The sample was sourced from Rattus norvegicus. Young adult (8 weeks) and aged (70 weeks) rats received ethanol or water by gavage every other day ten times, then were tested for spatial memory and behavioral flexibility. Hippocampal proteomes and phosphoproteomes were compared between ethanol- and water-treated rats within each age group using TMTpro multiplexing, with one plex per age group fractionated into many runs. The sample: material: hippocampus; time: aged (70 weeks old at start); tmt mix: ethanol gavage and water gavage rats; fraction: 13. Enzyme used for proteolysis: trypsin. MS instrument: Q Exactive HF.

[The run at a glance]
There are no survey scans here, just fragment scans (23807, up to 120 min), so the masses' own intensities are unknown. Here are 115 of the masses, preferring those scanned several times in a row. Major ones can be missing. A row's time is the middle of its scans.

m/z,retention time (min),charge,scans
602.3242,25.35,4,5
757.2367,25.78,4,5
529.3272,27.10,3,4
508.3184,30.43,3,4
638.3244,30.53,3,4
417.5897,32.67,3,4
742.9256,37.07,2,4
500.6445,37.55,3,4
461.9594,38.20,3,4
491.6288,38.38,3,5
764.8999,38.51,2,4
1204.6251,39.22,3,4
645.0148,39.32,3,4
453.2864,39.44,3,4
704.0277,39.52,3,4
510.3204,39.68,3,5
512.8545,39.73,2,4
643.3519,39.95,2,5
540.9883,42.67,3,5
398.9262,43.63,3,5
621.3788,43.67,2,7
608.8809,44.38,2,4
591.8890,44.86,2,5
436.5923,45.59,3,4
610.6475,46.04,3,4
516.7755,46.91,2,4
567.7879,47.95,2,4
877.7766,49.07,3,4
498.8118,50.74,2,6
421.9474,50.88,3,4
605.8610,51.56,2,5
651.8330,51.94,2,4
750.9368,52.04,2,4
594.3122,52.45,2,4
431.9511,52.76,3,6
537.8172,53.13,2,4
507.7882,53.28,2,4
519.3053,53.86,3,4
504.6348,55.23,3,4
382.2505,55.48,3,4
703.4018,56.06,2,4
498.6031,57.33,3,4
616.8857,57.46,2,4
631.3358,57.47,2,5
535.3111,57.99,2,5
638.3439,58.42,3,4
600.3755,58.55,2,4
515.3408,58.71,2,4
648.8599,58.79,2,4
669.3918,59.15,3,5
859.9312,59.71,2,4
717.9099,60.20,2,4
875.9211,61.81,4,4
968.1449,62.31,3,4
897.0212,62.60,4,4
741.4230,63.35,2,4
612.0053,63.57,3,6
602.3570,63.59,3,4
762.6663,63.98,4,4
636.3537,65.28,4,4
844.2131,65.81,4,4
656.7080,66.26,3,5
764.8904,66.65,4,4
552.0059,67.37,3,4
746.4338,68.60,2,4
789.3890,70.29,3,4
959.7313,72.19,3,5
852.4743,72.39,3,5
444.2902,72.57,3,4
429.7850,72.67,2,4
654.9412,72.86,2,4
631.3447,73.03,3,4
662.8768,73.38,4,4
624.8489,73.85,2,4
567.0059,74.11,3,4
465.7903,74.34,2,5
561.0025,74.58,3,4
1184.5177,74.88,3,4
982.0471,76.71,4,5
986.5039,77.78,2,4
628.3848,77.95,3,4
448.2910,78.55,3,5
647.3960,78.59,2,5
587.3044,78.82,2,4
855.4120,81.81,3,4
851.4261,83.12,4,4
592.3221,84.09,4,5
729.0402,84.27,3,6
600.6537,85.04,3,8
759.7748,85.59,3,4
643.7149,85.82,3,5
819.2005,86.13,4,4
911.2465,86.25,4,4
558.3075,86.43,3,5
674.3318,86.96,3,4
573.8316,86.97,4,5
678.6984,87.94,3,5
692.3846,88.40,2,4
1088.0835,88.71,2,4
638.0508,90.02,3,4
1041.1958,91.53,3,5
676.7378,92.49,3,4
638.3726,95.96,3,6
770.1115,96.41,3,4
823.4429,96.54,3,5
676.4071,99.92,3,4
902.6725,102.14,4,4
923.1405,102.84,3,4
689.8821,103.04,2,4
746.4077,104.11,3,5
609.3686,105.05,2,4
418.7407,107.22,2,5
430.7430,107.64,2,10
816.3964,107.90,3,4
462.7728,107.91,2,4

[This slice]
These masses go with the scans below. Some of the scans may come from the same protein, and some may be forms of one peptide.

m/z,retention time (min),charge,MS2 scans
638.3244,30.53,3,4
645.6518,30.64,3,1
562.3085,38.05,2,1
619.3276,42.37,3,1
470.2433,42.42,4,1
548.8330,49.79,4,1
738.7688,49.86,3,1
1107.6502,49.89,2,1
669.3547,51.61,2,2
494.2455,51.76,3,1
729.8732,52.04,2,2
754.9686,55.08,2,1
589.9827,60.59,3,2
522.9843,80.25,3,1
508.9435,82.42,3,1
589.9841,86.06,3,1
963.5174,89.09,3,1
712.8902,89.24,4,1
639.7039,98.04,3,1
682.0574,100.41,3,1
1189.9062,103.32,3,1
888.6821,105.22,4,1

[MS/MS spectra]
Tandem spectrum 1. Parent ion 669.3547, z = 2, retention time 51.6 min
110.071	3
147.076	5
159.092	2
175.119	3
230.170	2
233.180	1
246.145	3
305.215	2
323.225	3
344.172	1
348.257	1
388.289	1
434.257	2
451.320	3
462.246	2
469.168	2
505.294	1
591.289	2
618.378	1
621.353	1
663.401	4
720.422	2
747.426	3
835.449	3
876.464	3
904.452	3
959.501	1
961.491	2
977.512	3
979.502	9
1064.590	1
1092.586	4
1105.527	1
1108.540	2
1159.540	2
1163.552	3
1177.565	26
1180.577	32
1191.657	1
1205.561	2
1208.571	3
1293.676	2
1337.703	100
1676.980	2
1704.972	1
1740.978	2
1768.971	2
Peak identities: 175.119 y1, 462.246 y3, 591.289 y4, 904.452 y7, 434.257 b1, 505.294 b2, 618.378 b3, 747.426 b4, 876.464 b5, 977.512 b6, 344.172 y2-NH3, 959.501 b6-H2O, 1337.703 parent, 159.092 imm(W), 305.215 intact tag
Peptide candidates:
#1 (+304.21)-EALEETWR, probability 90%
From: Spectrin alpha chain, non-erythrocytic 1 (Sptan1, P16086)

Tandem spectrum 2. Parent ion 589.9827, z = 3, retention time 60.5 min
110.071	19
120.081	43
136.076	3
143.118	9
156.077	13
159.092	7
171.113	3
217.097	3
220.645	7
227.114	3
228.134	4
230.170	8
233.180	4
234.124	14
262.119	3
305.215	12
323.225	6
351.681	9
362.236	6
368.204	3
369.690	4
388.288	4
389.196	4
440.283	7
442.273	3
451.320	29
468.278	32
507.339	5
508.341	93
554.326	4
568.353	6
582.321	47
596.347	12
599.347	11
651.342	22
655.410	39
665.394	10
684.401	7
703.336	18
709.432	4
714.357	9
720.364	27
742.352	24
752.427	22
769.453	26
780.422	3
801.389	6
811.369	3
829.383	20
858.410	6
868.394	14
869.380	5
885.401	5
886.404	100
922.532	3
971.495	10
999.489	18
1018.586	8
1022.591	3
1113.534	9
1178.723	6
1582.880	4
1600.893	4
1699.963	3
Peak identities: 451.320 y1, 508.341 y2, 655.410 y3, 769.453 y4, 468.278 b1, 582.321 b2, 742.352 b3, 829.383 b4, 886.404 b5, 999.489 b6, 1113.534 b7, 752.427 y4-NH3, 922.532 y6-NH3, 811.369 b4-H2O, 868.394 b5-H2O, 869.380 b5-NH3, 440.283 a1, 554.326 a2, 714.357 a3, 801.389 a4, 858.410 a5, 971.495 a6, 143.118 int GL-CO, 171.113 int GL, 228.134 int LN, 234.124 int NF-CO, 262.119 int NF, 120.081 imm(F), 136.076 imm(Y), 305.215 intact tag
Peptide candidates:
#1 (+304.21)-YNC(+57.02)SGLNFGK(+304.21), probability 99%
From: Thioredoxin-related transmembrane protein 2 (Tmx2, Q5XIK2)

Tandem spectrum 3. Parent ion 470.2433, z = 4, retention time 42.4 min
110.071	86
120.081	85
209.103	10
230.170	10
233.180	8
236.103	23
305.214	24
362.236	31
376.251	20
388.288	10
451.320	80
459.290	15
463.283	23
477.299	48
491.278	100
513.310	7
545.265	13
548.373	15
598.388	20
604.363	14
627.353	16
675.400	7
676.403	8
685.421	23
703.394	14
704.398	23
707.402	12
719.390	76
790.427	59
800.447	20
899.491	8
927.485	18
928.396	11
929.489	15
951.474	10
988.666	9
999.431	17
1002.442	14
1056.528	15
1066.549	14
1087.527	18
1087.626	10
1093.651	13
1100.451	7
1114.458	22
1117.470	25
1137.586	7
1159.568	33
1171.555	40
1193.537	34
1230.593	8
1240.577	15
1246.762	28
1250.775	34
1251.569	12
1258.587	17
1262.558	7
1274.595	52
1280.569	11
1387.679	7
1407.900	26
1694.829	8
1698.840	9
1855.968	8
Peak identities: 451.320 y1, 598.388 y2, 685.421 y3, 951.474 y5, 1159.568 y7, 1274.595 y8, 1387.679 y9, 362.236 b1, 491.278 b2, 604.363 b3, 719.390 b4, 790.427 b5, 927.485 b6, 1056.528 b7, 1193.537 b8, 1280.569 b9, 1262.558 b9-H2O, 463.283 a2, 899.491 a6, 209.103 int AH, 110.071 imm(H), 120.081 imm(F), 305.214 intact tag
Peptide candidates:
#1 (+304.21)-GEIDAHEDSFK(+304.21) + a sodium ion in place of a proton (+21.982 Da) (site open), probability 90%
From: Spectrin alpha chain, non-erythrocytic 1 (Sptan1, P16086)

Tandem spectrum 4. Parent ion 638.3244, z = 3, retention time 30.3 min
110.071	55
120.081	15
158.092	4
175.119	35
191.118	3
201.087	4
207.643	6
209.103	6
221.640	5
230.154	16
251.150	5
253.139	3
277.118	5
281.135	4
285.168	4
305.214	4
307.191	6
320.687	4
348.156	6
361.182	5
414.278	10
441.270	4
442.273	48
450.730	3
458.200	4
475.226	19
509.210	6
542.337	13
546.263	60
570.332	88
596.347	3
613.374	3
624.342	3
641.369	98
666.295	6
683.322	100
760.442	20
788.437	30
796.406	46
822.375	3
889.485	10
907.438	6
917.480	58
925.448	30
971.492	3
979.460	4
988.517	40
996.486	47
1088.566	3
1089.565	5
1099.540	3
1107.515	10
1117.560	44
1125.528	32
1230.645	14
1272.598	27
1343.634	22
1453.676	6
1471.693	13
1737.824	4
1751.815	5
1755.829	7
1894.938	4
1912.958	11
Peak identities: 175.119 y1, 361.182 y3, 475.226 y4, 546.263 y5, 683.322 y6, 796.406 y7, 925.448 y8, 996.486 y9, 1125.528 y10, 1272.598 y11, 1343.634 y12, 1471.693 y13, 442.273 b1, 221.640 b1++, 570.332 b2, 641.369 b3, 788.437 b4, 917.480 b5, 988.517 b6, 1117.560 b7, 1230.645 b8, 158.092 y1-NH3, 458.200 y4-NH3, 666.295 y6-NH3, 907.438 y8-H2O, 979.460 y9-NH3, 1107.515 y10-H2O, 1453.676 y13-H2O, 624.342 b3-NH3, 450.730 b5-NH3++, 971.492 b6-NH3, 1099.540 b7-H2O, 414.278 a1, 542.337 a2, 613.374 a3, 760.442 a4, 889.485 a5, 1089.565 a7, 1912.958 parent, 201.087 int EA, 209.103 int HA, 251.150 int LH, 277.118 int FE, 348.156 int AFE, 110.071 imm(H), 120.081 imm(F), 305.214 intact tag
Peptide candidates:
#1 (+304.21)-HQAFEAELHANADR, probability 99%
From: Spectrin alpha chain, non-erythrocytic 1 (Sptan1, P16086)

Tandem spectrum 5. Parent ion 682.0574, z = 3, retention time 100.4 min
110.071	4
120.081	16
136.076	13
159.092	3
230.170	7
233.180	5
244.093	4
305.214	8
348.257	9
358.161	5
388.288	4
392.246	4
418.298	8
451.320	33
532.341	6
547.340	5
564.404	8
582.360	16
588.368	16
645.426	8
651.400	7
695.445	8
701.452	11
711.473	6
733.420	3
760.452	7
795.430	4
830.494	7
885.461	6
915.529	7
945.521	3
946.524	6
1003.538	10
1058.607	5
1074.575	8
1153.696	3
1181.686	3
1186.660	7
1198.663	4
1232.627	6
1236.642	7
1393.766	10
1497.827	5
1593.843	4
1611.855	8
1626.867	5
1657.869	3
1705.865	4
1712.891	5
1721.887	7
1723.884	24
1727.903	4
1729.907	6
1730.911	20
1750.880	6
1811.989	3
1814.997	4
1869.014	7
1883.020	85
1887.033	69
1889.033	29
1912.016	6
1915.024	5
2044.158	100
Peak identities: 451.320 y1, 582.360 y2, 695.445 y3, 915.529 y5, 392.246 b1, 588.368 b3, 701.452 b4, 830.494 b5, 945.521 b6, 1058.607 b7, 1186.660 b9, 1593.843 b12, 2044.158 parent, 136.076 imm(Y), 305.214 intact tag
Peptide candidates:
#1 (+304.21)-SPVLEDIAGYLMK(+304.21), probability 99%
From: Apolipoprotein B-100 (Apob, Q7TMA5)
Probably mixed in: (+304.21)-LNIDQDALFFLK(+304.21) [z=3] - 532.341 b2, 564.404 y2, 645.426 b3, 711.473 y3, 760.452 b4, 1003.538 b6, 1074.575 b7

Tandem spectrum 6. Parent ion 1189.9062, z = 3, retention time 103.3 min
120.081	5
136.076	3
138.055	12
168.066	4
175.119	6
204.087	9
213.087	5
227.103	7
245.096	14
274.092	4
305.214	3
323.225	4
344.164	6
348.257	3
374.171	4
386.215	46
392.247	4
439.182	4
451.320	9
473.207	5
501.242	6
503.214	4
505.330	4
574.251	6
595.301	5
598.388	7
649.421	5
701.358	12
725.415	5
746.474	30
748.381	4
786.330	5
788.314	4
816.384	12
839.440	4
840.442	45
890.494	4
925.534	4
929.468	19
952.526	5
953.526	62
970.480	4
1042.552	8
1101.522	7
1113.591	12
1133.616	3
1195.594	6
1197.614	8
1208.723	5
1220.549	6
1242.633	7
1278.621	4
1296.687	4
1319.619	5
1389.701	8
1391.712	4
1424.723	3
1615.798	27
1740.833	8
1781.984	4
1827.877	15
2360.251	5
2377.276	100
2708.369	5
Peak identities: 175.119 y1, 386.215 y3, 501.242 y4, 701.358 y6, 816.384 y7, 929.468 y8, 1042.552 y9, 1113.591 y10, 1242.633 y11, 1389.701 y12, 1615.798 y14, 1827.877 y16, 392.247 b1, 505.330 b2, 725.415 b4, 840.442 b5, 953.526 b6, 1197.614 b8, 1296.687 b9, 1740.833 b13, 1133.616 b8-CH4SO, 925.534 a6, 213.087 int PD, 227.103 int EP, 245.096 int PM(+15.99), 344.164 int PM(+15.99)V, 374.171 int PEF, 439.182 int EPDP, 473.207 int DLPM(+15.99), 503.214 int PEFE, 574.251 int PEFEA, 120.081 imm(F), 136.076 imm(Y), 305.214 intact tag
Peptide candidates:
#1 (+304.21)-SLGYDLPM(+15.99)VEEGEPDPEFEAILDTVDPNR, probability 99%
From: Spectrin alpha chain, non-erythrocytic 1 (Sptan1, P16086)

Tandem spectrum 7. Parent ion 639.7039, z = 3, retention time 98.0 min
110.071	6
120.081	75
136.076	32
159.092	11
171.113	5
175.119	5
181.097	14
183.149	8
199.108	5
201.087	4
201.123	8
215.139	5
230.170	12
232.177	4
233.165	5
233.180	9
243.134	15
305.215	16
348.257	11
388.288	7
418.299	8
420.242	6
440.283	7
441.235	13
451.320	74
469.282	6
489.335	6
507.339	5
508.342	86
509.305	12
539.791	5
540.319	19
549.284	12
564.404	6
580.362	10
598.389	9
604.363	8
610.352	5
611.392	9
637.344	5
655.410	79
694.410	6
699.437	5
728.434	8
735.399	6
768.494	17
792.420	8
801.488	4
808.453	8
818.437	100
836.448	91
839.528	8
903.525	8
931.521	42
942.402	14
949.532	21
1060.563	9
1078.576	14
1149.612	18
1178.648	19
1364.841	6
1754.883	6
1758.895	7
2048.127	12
Peak identities: 451.320 y1, 508.342 y2, 655.410 y3, 768.494 y4, 839.528 y5, 509.305 b2, 735.399 b4, 836.448 b5, 949.532 b6, 1078.576 b7, 1149.612 b8, 818.437 b5-H2O, 931.521 b6-H2O, 1060.563 b7-H2O, 610.352 a3, 808.453 a5, 171.113 int PT-CO, 181.097 int PT-H2O, 199.108 int PT, 201.087 int EA, 215.139 int TL, 243.134 int LE, 441.235 int EPTL, 120.081 imm(F), 305.215 intact tag
Peptide candidates:
#1 (+304.21)-GFEPTLEALFGK(+304.21), probability 99%
From: Apolipoprotein B-100 (Apob, Q7TMA5)

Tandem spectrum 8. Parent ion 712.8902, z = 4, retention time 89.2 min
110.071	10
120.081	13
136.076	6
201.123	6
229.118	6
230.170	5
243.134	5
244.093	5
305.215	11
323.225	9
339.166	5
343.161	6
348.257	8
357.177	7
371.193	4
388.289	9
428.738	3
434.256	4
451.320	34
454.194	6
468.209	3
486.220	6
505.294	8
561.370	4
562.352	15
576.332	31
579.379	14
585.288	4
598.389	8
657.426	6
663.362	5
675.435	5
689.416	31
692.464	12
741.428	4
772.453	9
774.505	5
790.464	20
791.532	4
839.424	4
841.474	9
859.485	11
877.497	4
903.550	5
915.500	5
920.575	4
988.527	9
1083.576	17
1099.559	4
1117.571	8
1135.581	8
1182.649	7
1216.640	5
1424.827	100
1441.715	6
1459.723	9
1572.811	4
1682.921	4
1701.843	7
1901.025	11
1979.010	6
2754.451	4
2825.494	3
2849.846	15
Peak identities: none made
Peptide candidates: unidentified

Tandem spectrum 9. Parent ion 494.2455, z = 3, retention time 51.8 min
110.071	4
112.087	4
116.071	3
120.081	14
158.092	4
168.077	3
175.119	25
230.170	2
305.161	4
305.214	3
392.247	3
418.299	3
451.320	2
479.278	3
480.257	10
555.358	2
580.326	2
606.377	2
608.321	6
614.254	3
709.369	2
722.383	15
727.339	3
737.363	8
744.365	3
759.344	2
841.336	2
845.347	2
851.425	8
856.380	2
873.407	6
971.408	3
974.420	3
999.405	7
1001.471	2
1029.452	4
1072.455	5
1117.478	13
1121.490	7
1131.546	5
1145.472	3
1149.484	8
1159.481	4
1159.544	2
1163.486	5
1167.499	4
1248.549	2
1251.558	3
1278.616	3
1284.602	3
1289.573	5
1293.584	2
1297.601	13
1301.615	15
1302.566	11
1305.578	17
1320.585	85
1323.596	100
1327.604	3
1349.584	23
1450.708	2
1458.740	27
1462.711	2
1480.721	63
Peak identities: 175.119 y1, 480.257 y4, 744.365 y6, 873.407 y7, 392.247 b1, 479.278 b2, 608.321 b3, 737.363 b4, 1001.471 b6, 1159.544 b8, 158.092 y1-NH3, 305.161 y2-NH3, 614.254 y5-NH3, 727.339 y6-NH3, 856.380 y7-NH3, 1072.455 y9-NH3, 580.326 a3, 709.369 a4, 1131.546 a8, 1480.721 parent, 112.087 imm(R-NH3), 120.081 imm(F), 305.214 intact tag
Peptide candidates:
#1 (+304.21)-SSEEIESAFR with a sodium ion in place of a proton (+21.982 Da) (unlocalised), probability 90%
From: Spectrin alpha chain, non-erythrocytic 1 (Sptan1, P16086)

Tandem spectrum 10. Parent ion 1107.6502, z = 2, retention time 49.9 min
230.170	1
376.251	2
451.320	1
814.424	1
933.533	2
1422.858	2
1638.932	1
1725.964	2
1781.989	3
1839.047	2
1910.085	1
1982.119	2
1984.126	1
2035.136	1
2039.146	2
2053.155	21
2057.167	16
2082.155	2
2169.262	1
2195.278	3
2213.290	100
Peak identities: 451.320 y1, 1638.932 y9, 1725.964 y10, 1839.047 y11, 376.251 b1, 814.424 b5
Peptide candidates:
#1 (+304.21)-ALSSEGK(+304.21)PYVTK(+304.21), carrying a sodium ion in place of a proton (+21.982 Da) at an undetermined site, probability 40%
#2 something unlisted, probability 60%
From: Spectrin alpha chain, non-erythrocytic 1 (Sptan1, P16086), if the peptide is right

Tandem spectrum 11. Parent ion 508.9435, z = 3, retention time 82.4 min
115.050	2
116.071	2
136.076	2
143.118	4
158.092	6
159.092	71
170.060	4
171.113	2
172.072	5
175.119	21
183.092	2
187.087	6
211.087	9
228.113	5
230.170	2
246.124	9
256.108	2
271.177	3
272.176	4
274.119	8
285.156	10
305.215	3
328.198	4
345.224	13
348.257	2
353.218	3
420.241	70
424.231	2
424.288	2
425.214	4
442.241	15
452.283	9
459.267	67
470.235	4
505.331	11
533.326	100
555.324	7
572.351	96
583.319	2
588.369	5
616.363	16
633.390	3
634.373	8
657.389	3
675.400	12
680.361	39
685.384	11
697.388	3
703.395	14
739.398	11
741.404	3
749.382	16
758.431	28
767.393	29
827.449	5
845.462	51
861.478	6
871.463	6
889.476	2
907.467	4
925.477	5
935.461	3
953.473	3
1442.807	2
Peak identities: 175.119 y1, 345.224 y3, 459.267 y4, 572.351 y5, 758.431 y6, 845.462 y7, 420.241 b1, 533.326 b2, 680.361 b3, 767.393 b4, 953.473 b5, 158.092 y1-NH3, 271.177 y2-NH3, 328.198 y3-NH3, 442.241 y4-NH3, 555.324 y5-NH3, 741.404 y6-NH3, 827.449 y7-H2O, 616.363 b3-CH4SO, 703.395 b4-CH4SO, 749.382 b4-H2O, 889.476 b5-CH4SO, 935.461 b5-H2O, 505.331 a2, 739.398 a4, 925.477 a5, 143.118 int GI-CO, 171.113 int GI, 172.072 int NG, 246.124 int SW-CO, 256.108 int SW-H2O, 274.119 int SW, 285.156 int ING, 159.092 imm(W), 305.215 intact tag
Peptide candidates:
#1 (+304.21)-DLM(+15.99)SWINGIR, probability 99%
From: Spectrin alpha chain, non-erythrocytic 1 (Sptan1, P16086)

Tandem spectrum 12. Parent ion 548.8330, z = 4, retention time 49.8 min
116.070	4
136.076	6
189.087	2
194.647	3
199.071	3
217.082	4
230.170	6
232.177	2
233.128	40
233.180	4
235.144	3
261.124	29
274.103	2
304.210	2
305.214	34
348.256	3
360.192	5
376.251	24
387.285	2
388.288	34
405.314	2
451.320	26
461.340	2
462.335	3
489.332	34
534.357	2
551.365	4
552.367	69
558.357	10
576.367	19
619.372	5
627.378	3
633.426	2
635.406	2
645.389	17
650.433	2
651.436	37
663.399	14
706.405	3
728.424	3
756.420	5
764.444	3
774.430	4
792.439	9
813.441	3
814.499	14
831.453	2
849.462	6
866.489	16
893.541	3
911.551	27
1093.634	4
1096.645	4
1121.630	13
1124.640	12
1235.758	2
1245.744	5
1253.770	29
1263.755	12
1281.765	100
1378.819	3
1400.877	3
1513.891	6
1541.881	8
Peak identities: 451.320 y1, 552.367 y2, 651.436 y3, 814.499 y4, 911.551 y5, 1400.877 y7, 376.251 b1, 489.332 b2, 576.367 b3, 663.399 b4, 792.439 b5, 849.462 b6, 1281.765 b7, 1378.819 b8, 1541.881 b9, 534.357 y2-H2O, 633.426 y3-H2O, 893.541 y5-H2O, 558.357 b3-H2O, 645.389 b4-H2O, 774.430 b5-H2O, 831.453 b6-H2O, 1263.755 b7-H2O, 348.256 a1, 461.340 a2, 635.406 a4, 764.444 a5, 1253.770 a7, 1513.891 a9, 189.087 int SE-CO, 199.071 int SE-H2O, 217.082 int SE, 233.128 int PY-CO, 261.124 int PY, 274.103 int SEG, 360.192 int PYV, 619.372 int EGK(+304.21), 706.405 int SEGK(+304.21), 136.076 imm(Y), 305.214 intact tag
Peptide candidates:
#1 (+304.21)-ALSSEGK(+304.21)PYVTK(+304.21), probability 99%
From: Spectrin alpha chain, non-erythrocytic 1 (Sptan1, P16086)

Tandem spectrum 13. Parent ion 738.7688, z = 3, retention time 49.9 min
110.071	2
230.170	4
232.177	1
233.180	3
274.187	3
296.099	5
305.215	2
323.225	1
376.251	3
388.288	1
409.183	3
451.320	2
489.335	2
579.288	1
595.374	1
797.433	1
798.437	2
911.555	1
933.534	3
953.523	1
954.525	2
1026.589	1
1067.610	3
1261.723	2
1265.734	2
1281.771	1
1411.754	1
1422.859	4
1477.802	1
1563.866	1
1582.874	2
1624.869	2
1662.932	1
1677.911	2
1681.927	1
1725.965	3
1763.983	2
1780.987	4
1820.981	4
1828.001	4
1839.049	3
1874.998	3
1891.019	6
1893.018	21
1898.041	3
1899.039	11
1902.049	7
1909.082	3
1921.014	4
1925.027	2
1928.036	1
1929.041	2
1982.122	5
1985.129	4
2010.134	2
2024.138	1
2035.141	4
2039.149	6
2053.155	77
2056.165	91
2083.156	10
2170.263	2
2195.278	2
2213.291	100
Peak identities: none made
Peptide candidates: unassigned

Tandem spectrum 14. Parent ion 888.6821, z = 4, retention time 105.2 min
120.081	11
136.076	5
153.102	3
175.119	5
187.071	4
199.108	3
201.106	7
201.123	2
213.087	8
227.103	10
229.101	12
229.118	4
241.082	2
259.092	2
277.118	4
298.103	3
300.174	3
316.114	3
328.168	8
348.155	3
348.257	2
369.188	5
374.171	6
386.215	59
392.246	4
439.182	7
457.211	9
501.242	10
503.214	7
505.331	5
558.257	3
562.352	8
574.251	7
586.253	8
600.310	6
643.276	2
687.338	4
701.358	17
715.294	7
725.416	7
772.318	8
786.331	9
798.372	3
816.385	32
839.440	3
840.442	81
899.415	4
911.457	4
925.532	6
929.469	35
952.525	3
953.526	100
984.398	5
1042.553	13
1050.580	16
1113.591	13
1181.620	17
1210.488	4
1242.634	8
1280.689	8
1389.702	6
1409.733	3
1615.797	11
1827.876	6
Relative to scan 6, this peptide measures about 16.00 Da lighter. The peaks in common include that scan's y7, y8, y9, y10, y11, y12, y14 and y16. Moved by the same mass: that scan's b8 to 1181.620, b9 to 1280.689.
Peak identities: 175.119 y1, 386.215 y3, 501.242 y4, 600.310 y5, 701.358 y6, 816.385 y7, 929.469 y8, 1042.553 y9, 1113.591 y10, 1242.634 y11, 1389.702 y12, 1615.797 y14, 1827.876 y16, 392.246 b1, 505.331 b2, 562.352 b3, 725.416 b4, 840.442 b5, 953.526 b6, 1050.580 b7, 1181.620 b8, 1280.689 b9, 1409.733 b10, 369.188 y3-NH3, 798.372 y7-H2O, 911.457 y8-H2O, 925.532 a6, 187.071 int EG, 199.108 int EP-CO, 201.106 int PM-CO, 201.123 int TV, 213.087 int PD, 227.103 int EP, 229.101 int PM, 229.118 int DL, 241.082 int EE-H2O, 259.092 int EE, 277.118 int EF, 298.103 int EEG-H2O, 316.114 int EEG, 328.168 int PMV, 348.155 int FEA, 374.171 int PEF, 439.182 int EPDP, 457.211 int DLPM, 503.214 int PEFE, 574.251 int PEFEA, 586.253 int PMVEE, 643.276 int PMVEEG, 687.338 int PEFEAI, 715.294 int PDPEFE, 120.081 imm(F), 136.076 imm(Y)
Peptide candidates:
#1 (+304.21)-SLGYDLPMVEEGEPDPEFEAILDTVDPNR, probability 99%
From: Spectrin alpha chain, non-erythrocytic 1 (Sptan1, P16086)

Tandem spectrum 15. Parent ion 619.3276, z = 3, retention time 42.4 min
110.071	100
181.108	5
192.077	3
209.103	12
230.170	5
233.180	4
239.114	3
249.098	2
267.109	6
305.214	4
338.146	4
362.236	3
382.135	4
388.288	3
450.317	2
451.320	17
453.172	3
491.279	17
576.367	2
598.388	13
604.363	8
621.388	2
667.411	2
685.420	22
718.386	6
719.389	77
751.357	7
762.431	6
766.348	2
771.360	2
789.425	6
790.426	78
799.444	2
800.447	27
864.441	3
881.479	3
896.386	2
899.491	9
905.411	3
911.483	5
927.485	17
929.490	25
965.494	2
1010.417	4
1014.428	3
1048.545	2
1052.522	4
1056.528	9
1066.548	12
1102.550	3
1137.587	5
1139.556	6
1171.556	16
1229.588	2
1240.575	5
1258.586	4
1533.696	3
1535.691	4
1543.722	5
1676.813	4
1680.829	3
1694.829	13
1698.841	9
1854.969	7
Against scan 3, this peptide measures about 21.98 Da lighter. The peaks in common include that scan's b3, b4, b5, b6, b7, y1, y2 and y3. Shifted by that mass: scan 3's b8 to 1171.556, b9 to 1258.586, y5 to 929.490, y7 to 1137.587.
Peak identities: 451.320 y1, 598.388 y2, 685.420 y3, 800.447 y4, 929.490 y5, 1066.548 y6, 1137.587 y7, 362.236 b1, 491.279 b2, 604.363 b3, 719.389 b4, 790.426 b5, 927.485 b6, 1056.528 b7, 1171.556 b8, 1258.586 b9, 667.411 y3-H2O, 911.483 y5-H2O, 1048.545 y6-H2O, 1240.575 b9-H2O, 576.367 a3, 762.431 a5, 899.491 a6, 181.108 int AH-CO, 209.103 int AH, 239.114 int HE-CO, 249.098 int HE-H2O, 267.109 int HE, 338.146 int AHE, 382.135 int HED, 453.172 int DAHE, 110.071 imm(H), 305.214 intact tag
Peptide candidates:
#1 (+304.21)-GEIDAHEDSFK(+304.21), probability 99%
From: Spectrin alpha chain, non-erythrocytic 1 (Sptan1, P16086)

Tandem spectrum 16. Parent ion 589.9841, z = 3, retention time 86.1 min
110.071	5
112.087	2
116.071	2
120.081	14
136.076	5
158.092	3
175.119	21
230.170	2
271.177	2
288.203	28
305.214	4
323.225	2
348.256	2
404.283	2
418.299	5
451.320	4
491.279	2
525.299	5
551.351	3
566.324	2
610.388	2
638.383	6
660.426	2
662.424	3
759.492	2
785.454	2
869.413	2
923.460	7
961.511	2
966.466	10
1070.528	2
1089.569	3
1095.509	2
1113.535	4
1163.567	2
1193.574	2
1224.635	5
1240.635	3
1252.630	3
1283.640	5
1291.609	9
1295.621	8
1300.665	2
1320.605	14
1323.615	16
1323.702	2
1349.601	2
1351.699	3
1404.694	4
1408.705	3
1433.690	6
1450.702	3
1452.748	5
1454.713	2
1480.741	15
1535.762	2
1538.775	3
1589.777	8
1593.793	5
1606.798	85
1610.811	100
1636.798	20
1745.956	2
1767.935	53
Peak identities: none made
Peptide candidates: no reliable match

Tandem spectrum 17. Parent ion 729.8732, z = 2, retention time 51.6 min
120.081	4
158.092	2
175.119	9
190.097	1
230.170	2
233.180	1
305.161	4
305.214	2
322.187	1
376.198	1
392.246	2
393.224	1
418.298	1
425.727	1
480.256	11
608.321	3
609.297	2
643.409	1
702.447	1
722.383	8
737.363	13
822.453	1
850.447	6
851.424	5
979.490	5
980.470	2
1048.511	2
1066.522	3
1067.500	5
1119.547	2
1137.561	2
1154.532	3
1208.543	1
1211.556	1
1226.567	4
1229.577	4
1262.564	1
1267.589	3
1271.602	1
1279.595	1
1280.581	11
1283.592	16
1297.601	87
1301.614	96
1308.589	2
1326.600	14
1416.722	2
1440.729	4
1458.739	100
Compared with scan 9, this peptide measures about 21.98 Da lighter. The peaks in common include that scan's b1, b3, b4, y1 and y4. Moved by the same mass: that scan's b6 to 979.490, b8 to 1137.561, y6 to 722.383, y7 to 851.424.
Peak identities: 175.119 y1, 322.187 y2, 393.224 y3, 480.256 y4, 609.297 y5, 722.383 y6, 851.424 y7, 980.470 y8, 1067.500 y9, 392.246 b1, 608.321 b3, 737.363 b4, 850.447 b5, 979.490 b6, 1066.522 b7, 1137.561 b8, 158.092 y1-NH3, 305.161 y2-NH3, 376.198 y3-NH3, 1048.511 b7-H2O, 1119.547 b8-H2O, 822.453 a5, 1458.739 parent, 120.081 imm(F), 305.214 intact tag
Peptide candidates:
#1 (+304.21)-SSEEIESAFR, probability 99%
From: Spectrin alpha chain, non-erythrocytic 1 (Sptan1, P16086)

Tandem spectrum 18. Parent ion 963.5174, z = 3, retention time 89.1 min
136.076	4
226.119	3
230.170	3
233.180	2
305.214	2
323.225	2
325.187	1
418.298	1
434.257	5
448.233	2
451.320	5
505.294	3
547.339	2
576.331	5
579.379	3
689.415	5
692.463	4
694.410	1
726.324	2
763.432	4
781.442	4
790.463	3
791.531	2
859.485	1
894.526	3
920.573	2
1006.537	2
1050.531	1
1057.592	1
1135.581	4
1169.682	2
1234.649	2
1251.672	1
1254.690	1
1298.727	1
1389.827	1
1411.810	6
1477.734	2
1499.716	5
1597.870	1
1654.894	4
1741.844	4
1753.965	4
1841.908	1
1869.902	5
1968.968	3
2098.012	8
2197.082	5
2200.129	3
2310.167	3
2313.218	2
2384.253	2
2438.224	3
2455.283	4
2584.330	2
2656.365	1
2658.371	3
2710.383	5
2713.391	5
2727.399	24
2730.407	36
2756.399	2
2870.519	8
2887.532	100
Peak identities: 451.320 y1, 579.379 y2, 692.463 y3, 791.531 y4, 920.573 y5, 1298.727 y8, 1411.810 y9, 1597.870 y11, 1654.894 y12, 1753.965 y13, 2200.129 y17, 2313.218 y18, 2384.253 y19, 2455.283 y20, 434.257 b1, 505.294 b2, 576.331 b3, 689.415 b4, 790.463 b5, 1006.537 b7, 1135.581 b8, 1234.649 b9, 1477.734 b12, 1741.844 b14, 1869.902 b15, 1968.968 b16, 2098.012 b17, 2197.082 b18, 2310.167 b19, 2438.224 b20, 859.485 b6-H2O, 1841.908 a15, 305.214 intact tag
Peptide candidates:
#1 (+304.21)-EAALTSEEVGADLEQVEVLQK(+304.21) plus a sodium ion in place of a proton (+21.982 Da), site not determined, probability 90%
From: Spectrin alpha chain, non-erythrocytic 1 (Sptan1, P16086)

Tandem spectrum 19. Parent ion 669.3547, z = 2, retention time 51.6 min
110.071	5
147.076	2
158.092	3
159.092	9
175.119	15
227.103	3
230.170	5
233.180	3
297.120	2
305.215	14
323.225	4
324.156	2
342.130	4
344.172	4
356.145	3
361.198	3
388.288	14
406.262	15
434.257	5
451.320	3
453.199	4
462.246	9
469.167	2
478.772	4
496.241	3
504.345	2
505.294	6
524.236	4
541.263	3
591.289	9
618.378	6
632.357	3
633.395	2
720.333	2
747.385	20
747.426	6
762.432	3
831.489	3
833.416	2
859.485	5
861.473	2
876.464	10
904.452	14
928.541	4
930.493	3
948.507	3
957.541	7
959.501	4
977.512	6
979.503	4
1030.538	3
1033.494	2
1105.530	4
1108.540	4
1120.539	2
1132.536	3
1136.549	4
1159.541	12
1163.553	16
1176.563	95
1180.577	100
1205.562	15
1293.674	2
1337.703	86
Same precursor as scan 1 and at about the same time. The peaks in common include that scan's b3, b4, b5, b6, y1, y3, y4 and y7.
Peak identities: 175.119 y1, 361.198 y2, 462.246 y3, 591.289 y4, 720.333 y5, 833.416 y6, 904.452 y7, 434.257 b1, 505.294 b2, 618.378 b3, 747.426 b4, 876.464 b5, 977.512 b6, 158.092 y1-NH3, 344.172 y2-NH3, 959.501 b6-H2O, 406.262 a1, 1337.703 parent, 159.092 imm(W), 305.215 intact tag
Peptide candidates:
#1 (+304.21)-EALEETWR, probability 99%
From: Spectrin alpha chain, non-erythrocytic 1 (Sptan1, P16086)

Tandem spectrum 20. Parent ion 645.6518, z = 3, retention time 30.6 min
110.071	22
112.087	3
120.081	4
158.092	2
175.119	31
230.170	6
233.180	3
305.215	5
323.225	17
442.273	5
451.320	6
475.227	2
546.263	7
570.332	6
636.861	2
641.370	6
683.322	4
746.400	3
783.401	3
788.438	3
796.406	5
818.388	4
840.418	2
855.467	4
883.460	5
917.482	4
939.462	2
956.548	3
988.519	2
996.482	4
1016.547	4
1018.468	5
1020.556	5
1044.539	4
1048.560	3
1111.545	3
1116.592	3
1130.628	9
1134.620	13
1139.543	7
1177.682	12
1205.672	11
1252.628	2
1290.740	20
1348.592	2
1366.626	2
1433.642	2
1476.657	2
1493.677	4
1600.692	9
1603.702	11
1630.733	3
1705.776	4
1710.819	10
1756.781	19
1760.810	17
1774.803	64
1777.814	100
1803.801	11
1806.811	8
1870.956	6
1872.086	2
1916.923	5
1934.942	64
Against scan 4, the neutral mass is about 21.98 Da heavier. Recurring here: scan 4's b4, b5, b6, y1, y4, y5, y6 and y7. Shifted by that mass: that scan's b7 to 1139.543, b8 to 1252.628, y9 to 1018.468, y13 to 1493.677.
Peak identities: 175.119 y1, 475.227 y4, 546.263 y5, 683.322 y6, 796.406 y7, 1018.468 y9, 1493.677 y13, 442.273 b1, 570.332 b2, 641.370 b3, 788.438 b4, 917.482 b5, 988.519 b6, 1139.543 b7, 1252.628 b8, 158.092 y1-NH3, 1348.592 y12-NH3, 1476.657 y13-NH3, 1111.545 a7, 1934.942 parent, 110.071 imm(H), 112.087 imm(R-NH3), 120.081 imm(F), 305.215 intact tag
Peptide candidates:
#1 (+304.21)-HQAFEAELHANADR, carrying a sodium ion in place of a proton (+21.982 Da) at an undetermined site, probability 90%
From: Spectrin alpha chain, non-erythrocytic 1 (Sptan1, P16086)

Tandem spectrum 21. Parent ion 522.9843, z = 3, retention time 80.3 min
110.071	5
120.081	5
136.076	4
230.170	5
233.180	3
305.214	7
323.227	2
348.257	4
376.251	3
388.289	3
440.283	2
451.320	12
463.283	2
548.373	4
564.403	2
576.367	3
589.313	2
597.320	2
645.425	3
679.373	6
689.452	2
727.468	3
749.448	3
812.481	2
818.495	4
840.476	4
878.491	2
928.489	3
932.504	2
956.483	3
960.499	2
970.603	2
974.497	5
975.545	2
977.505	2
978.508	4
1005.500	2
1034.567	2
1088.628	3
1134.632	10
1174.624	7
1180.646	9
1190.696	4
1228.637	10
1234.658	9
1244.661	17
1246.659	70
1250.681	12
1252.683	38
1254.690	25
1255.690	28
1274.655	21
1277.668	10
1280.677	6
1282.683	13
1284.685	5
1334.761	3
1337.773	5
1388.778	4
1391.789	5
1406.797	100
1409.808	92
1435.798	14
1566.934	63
Peak identities: 451.320 y1, 564.403 y2, 727.468 y3, 878.491 y4, 376.251 b1, 463.283 b2, 576.367 b3, 689.452 b4, 840.476 b5, 348.257 a1, 548.373 a3, 812.481 a5, 1566.934 parent, 136.076 imm(Y), 305.214 intact tag
Peptide candidates:
#1 (+304.21)-ASLIEYIK(+304.21) with a sodium ion in place of a proton (+21.982 Da); the site is not settled, probability 40%
#2 something unlisted, probability 60%
From: Carboxypeptidase M (Cpm, A6IGT0), if the peptide is right

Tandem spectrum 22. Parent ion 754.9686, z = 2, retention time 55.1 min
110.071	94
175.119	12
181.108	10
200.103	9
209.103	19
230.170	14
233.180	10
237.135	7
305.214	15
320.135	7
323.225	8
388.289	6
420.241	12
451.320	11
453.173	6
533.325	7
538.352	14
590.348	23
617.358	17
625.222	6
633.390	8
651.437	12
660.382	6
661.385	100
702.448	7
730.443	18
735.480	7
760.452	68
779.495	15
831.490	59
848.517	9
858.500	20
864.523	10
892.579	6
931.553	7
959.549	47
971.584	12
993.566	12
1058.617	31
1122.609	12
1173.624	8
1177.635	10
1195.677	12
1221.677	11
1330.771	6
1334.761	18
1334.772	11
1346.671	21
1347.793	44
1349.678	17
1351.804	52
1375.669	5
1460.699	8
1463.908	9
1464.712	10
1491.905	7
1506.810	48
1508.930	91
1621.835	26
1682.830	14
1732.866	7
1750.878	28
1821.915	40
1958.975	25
Peak identities: 451.320 y1, 538.352 y2, 651.437 y3, 779.495 y4, 892.579 y5, 617.358 b3, 730.443 b4, 858.500 b5, 971.584 b6, 1058.617 b7, 702.448 a4, 1508.930 parent, 305.214 intact tag
Peptide candidates:
#1 (+304.21)-PTNIQLSK(+304.21), probability 75%
#2 something unlisted, probability 25%
From: a variant or close relative of Spectrin alpha chain, non-erythrocytic 1 (Sptan1, P16086), if the peptide is right

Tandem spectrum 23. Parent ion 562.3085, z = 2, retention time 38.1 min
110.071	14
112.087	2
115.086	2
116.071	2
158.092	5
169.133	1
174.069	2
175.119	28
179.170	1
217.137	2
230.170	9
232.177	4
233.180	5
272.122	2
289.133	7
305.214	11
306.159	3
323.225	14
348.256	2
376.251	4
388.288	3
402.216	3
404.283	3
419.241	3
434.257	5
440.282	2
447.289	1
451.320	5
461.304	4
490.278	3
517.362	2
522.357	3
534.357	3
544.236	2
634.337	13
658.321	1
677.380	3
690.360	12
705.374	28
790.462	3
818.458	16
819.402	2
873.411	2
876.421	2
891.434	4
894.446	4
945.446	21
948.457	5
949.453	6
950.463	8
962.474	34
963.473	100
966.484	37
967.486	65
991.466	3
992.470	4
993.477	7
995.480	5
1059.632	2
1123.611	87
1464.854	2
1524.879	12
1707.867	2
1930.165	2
Peak identities: 175.119 y1, 306.159 y2, 419.241 y3, 490.278 y4, 690.360 y6, 434.257 b1, 634.337 b3, 705.374 b4, 818.458 b5, 158.092 y1-NH3, 289.133 y2-NH3, 402.216 y3-NH3, 677.380 a4, 790.462 a5, 1123.611 parent, 112.087 imm(R-NH3), 305.214 intact tag
Peptide candidates:
#1 (+304.21)-EEAALMR, probability 95%
From: MTCL family member 3 (Mtcl3, A0ABK0L8H3)

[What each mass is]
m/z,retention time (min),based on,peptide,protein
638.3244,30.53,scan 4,(+304.21)-HQAFEAELHANADR,Sptan1
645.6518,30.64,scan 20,"(+304.21)-HQAFEAELHANADR and a sodium ion in place of a proton (+21.982 Da), position not fixed by the fragments",Sptan1
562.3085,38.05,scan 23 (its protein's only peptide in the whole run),(+304.21)-EEAALMR,Mtcl3 (rests on one peptide)
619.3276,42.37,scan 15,(+304.21)-GEIDAHEDSFK(+304.21),Sptan1
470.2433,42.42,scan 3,"(+304.21)-GEIDAHEDSFK(+304.21) and a sodium ion in place of a proton (+21.982 Da), position not fixed by the fragments",Sptan1
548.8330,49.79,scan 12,(+304.21)-ALSSEGK(+304.21)PYVTK(+304.21),Sptan1
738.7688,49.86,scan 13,unlabelled,-
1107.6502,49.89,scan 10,(+304.21)-ALSSEGK(+304.21)PYVTK(+304.21) with a sodium ion in place of a proton (+21.982 Da) (unlocalised) (only a guess),"Sptan1, if the peptide is right"
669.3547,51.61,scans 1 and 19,(+304.21)-EALEETWR,Sptan1
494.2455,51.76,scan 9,"(+304.21)-SSEEIESAFR, carrying a sodium ion in place of a proton (+21.982 Da) at an undetermined site",Sptan1
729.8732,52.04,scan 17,(+304.21)-SSEEIESAFR,Sptan1
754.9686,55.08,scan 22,(+304.21)-PTNIQLSK(+304.21) (uncertain),"a variant or close relative of Sptan1, if the peptide is right"
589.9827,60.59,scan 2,(+304.21)-YNC(+57.02)SGLNFGK(+304.21),Tmx2
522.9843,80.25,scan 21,"(+304.21)-ASLIEYIK(+304.21) and a sodium ion in place of a proton (+21.982 Da), position not fixed by the fragments (only a guess)","Cpm, if the peptide is right"
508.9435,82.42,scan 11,(+304.21)-DLM(+15.99)SWINGIR,Sptan1
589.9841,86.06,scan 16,unlabelled,-
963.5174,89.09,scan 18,(+304.21)-EAALTSEEVGADLEQVEVLQK(+304.21) with a sodium ion in place of a proton (+21.982 Da) (unlocalised),Sptan1
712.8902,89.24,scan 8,unlabelled,-
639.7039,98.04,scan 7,(+304.21)-GFEPTLEALFGK(+304.21),Apob
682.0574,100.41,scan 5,(+304.21)-SPVLEDIAGYLMK(+304.21),Apob
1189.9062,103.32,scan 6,(+304.21)-SLGYDLPM(+15.99)VEEGEPDPEFEAILDTVDPNR,Sptan1
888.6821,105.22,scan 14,(+304.21)-SLGYDLPMVEEGEPDPEFEAILDTVDPNR,Sptan1

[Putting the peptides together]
- Scans 1, 3, 4, 6, 9, 11, 12, 14, 15, 17, 18, 19 and 20: 8 peptides of Spectrin alpha chain, non-erythrocytic 1 (Sptan1, P16086). These scans cover residues 408-418, 1111-1131, 1350-1359, 1592-1605, 2173-2180, 2354-2382 and 2405-2426 of its 2472 residues. Scans 10 and 22 may belong here too.
- Scans 5 and 7: 2 peptides of Apolipoprotein B-100 (Apob, Q7TMA5). These scans cover residues 448-460 and 684-695 of its 4743 residues.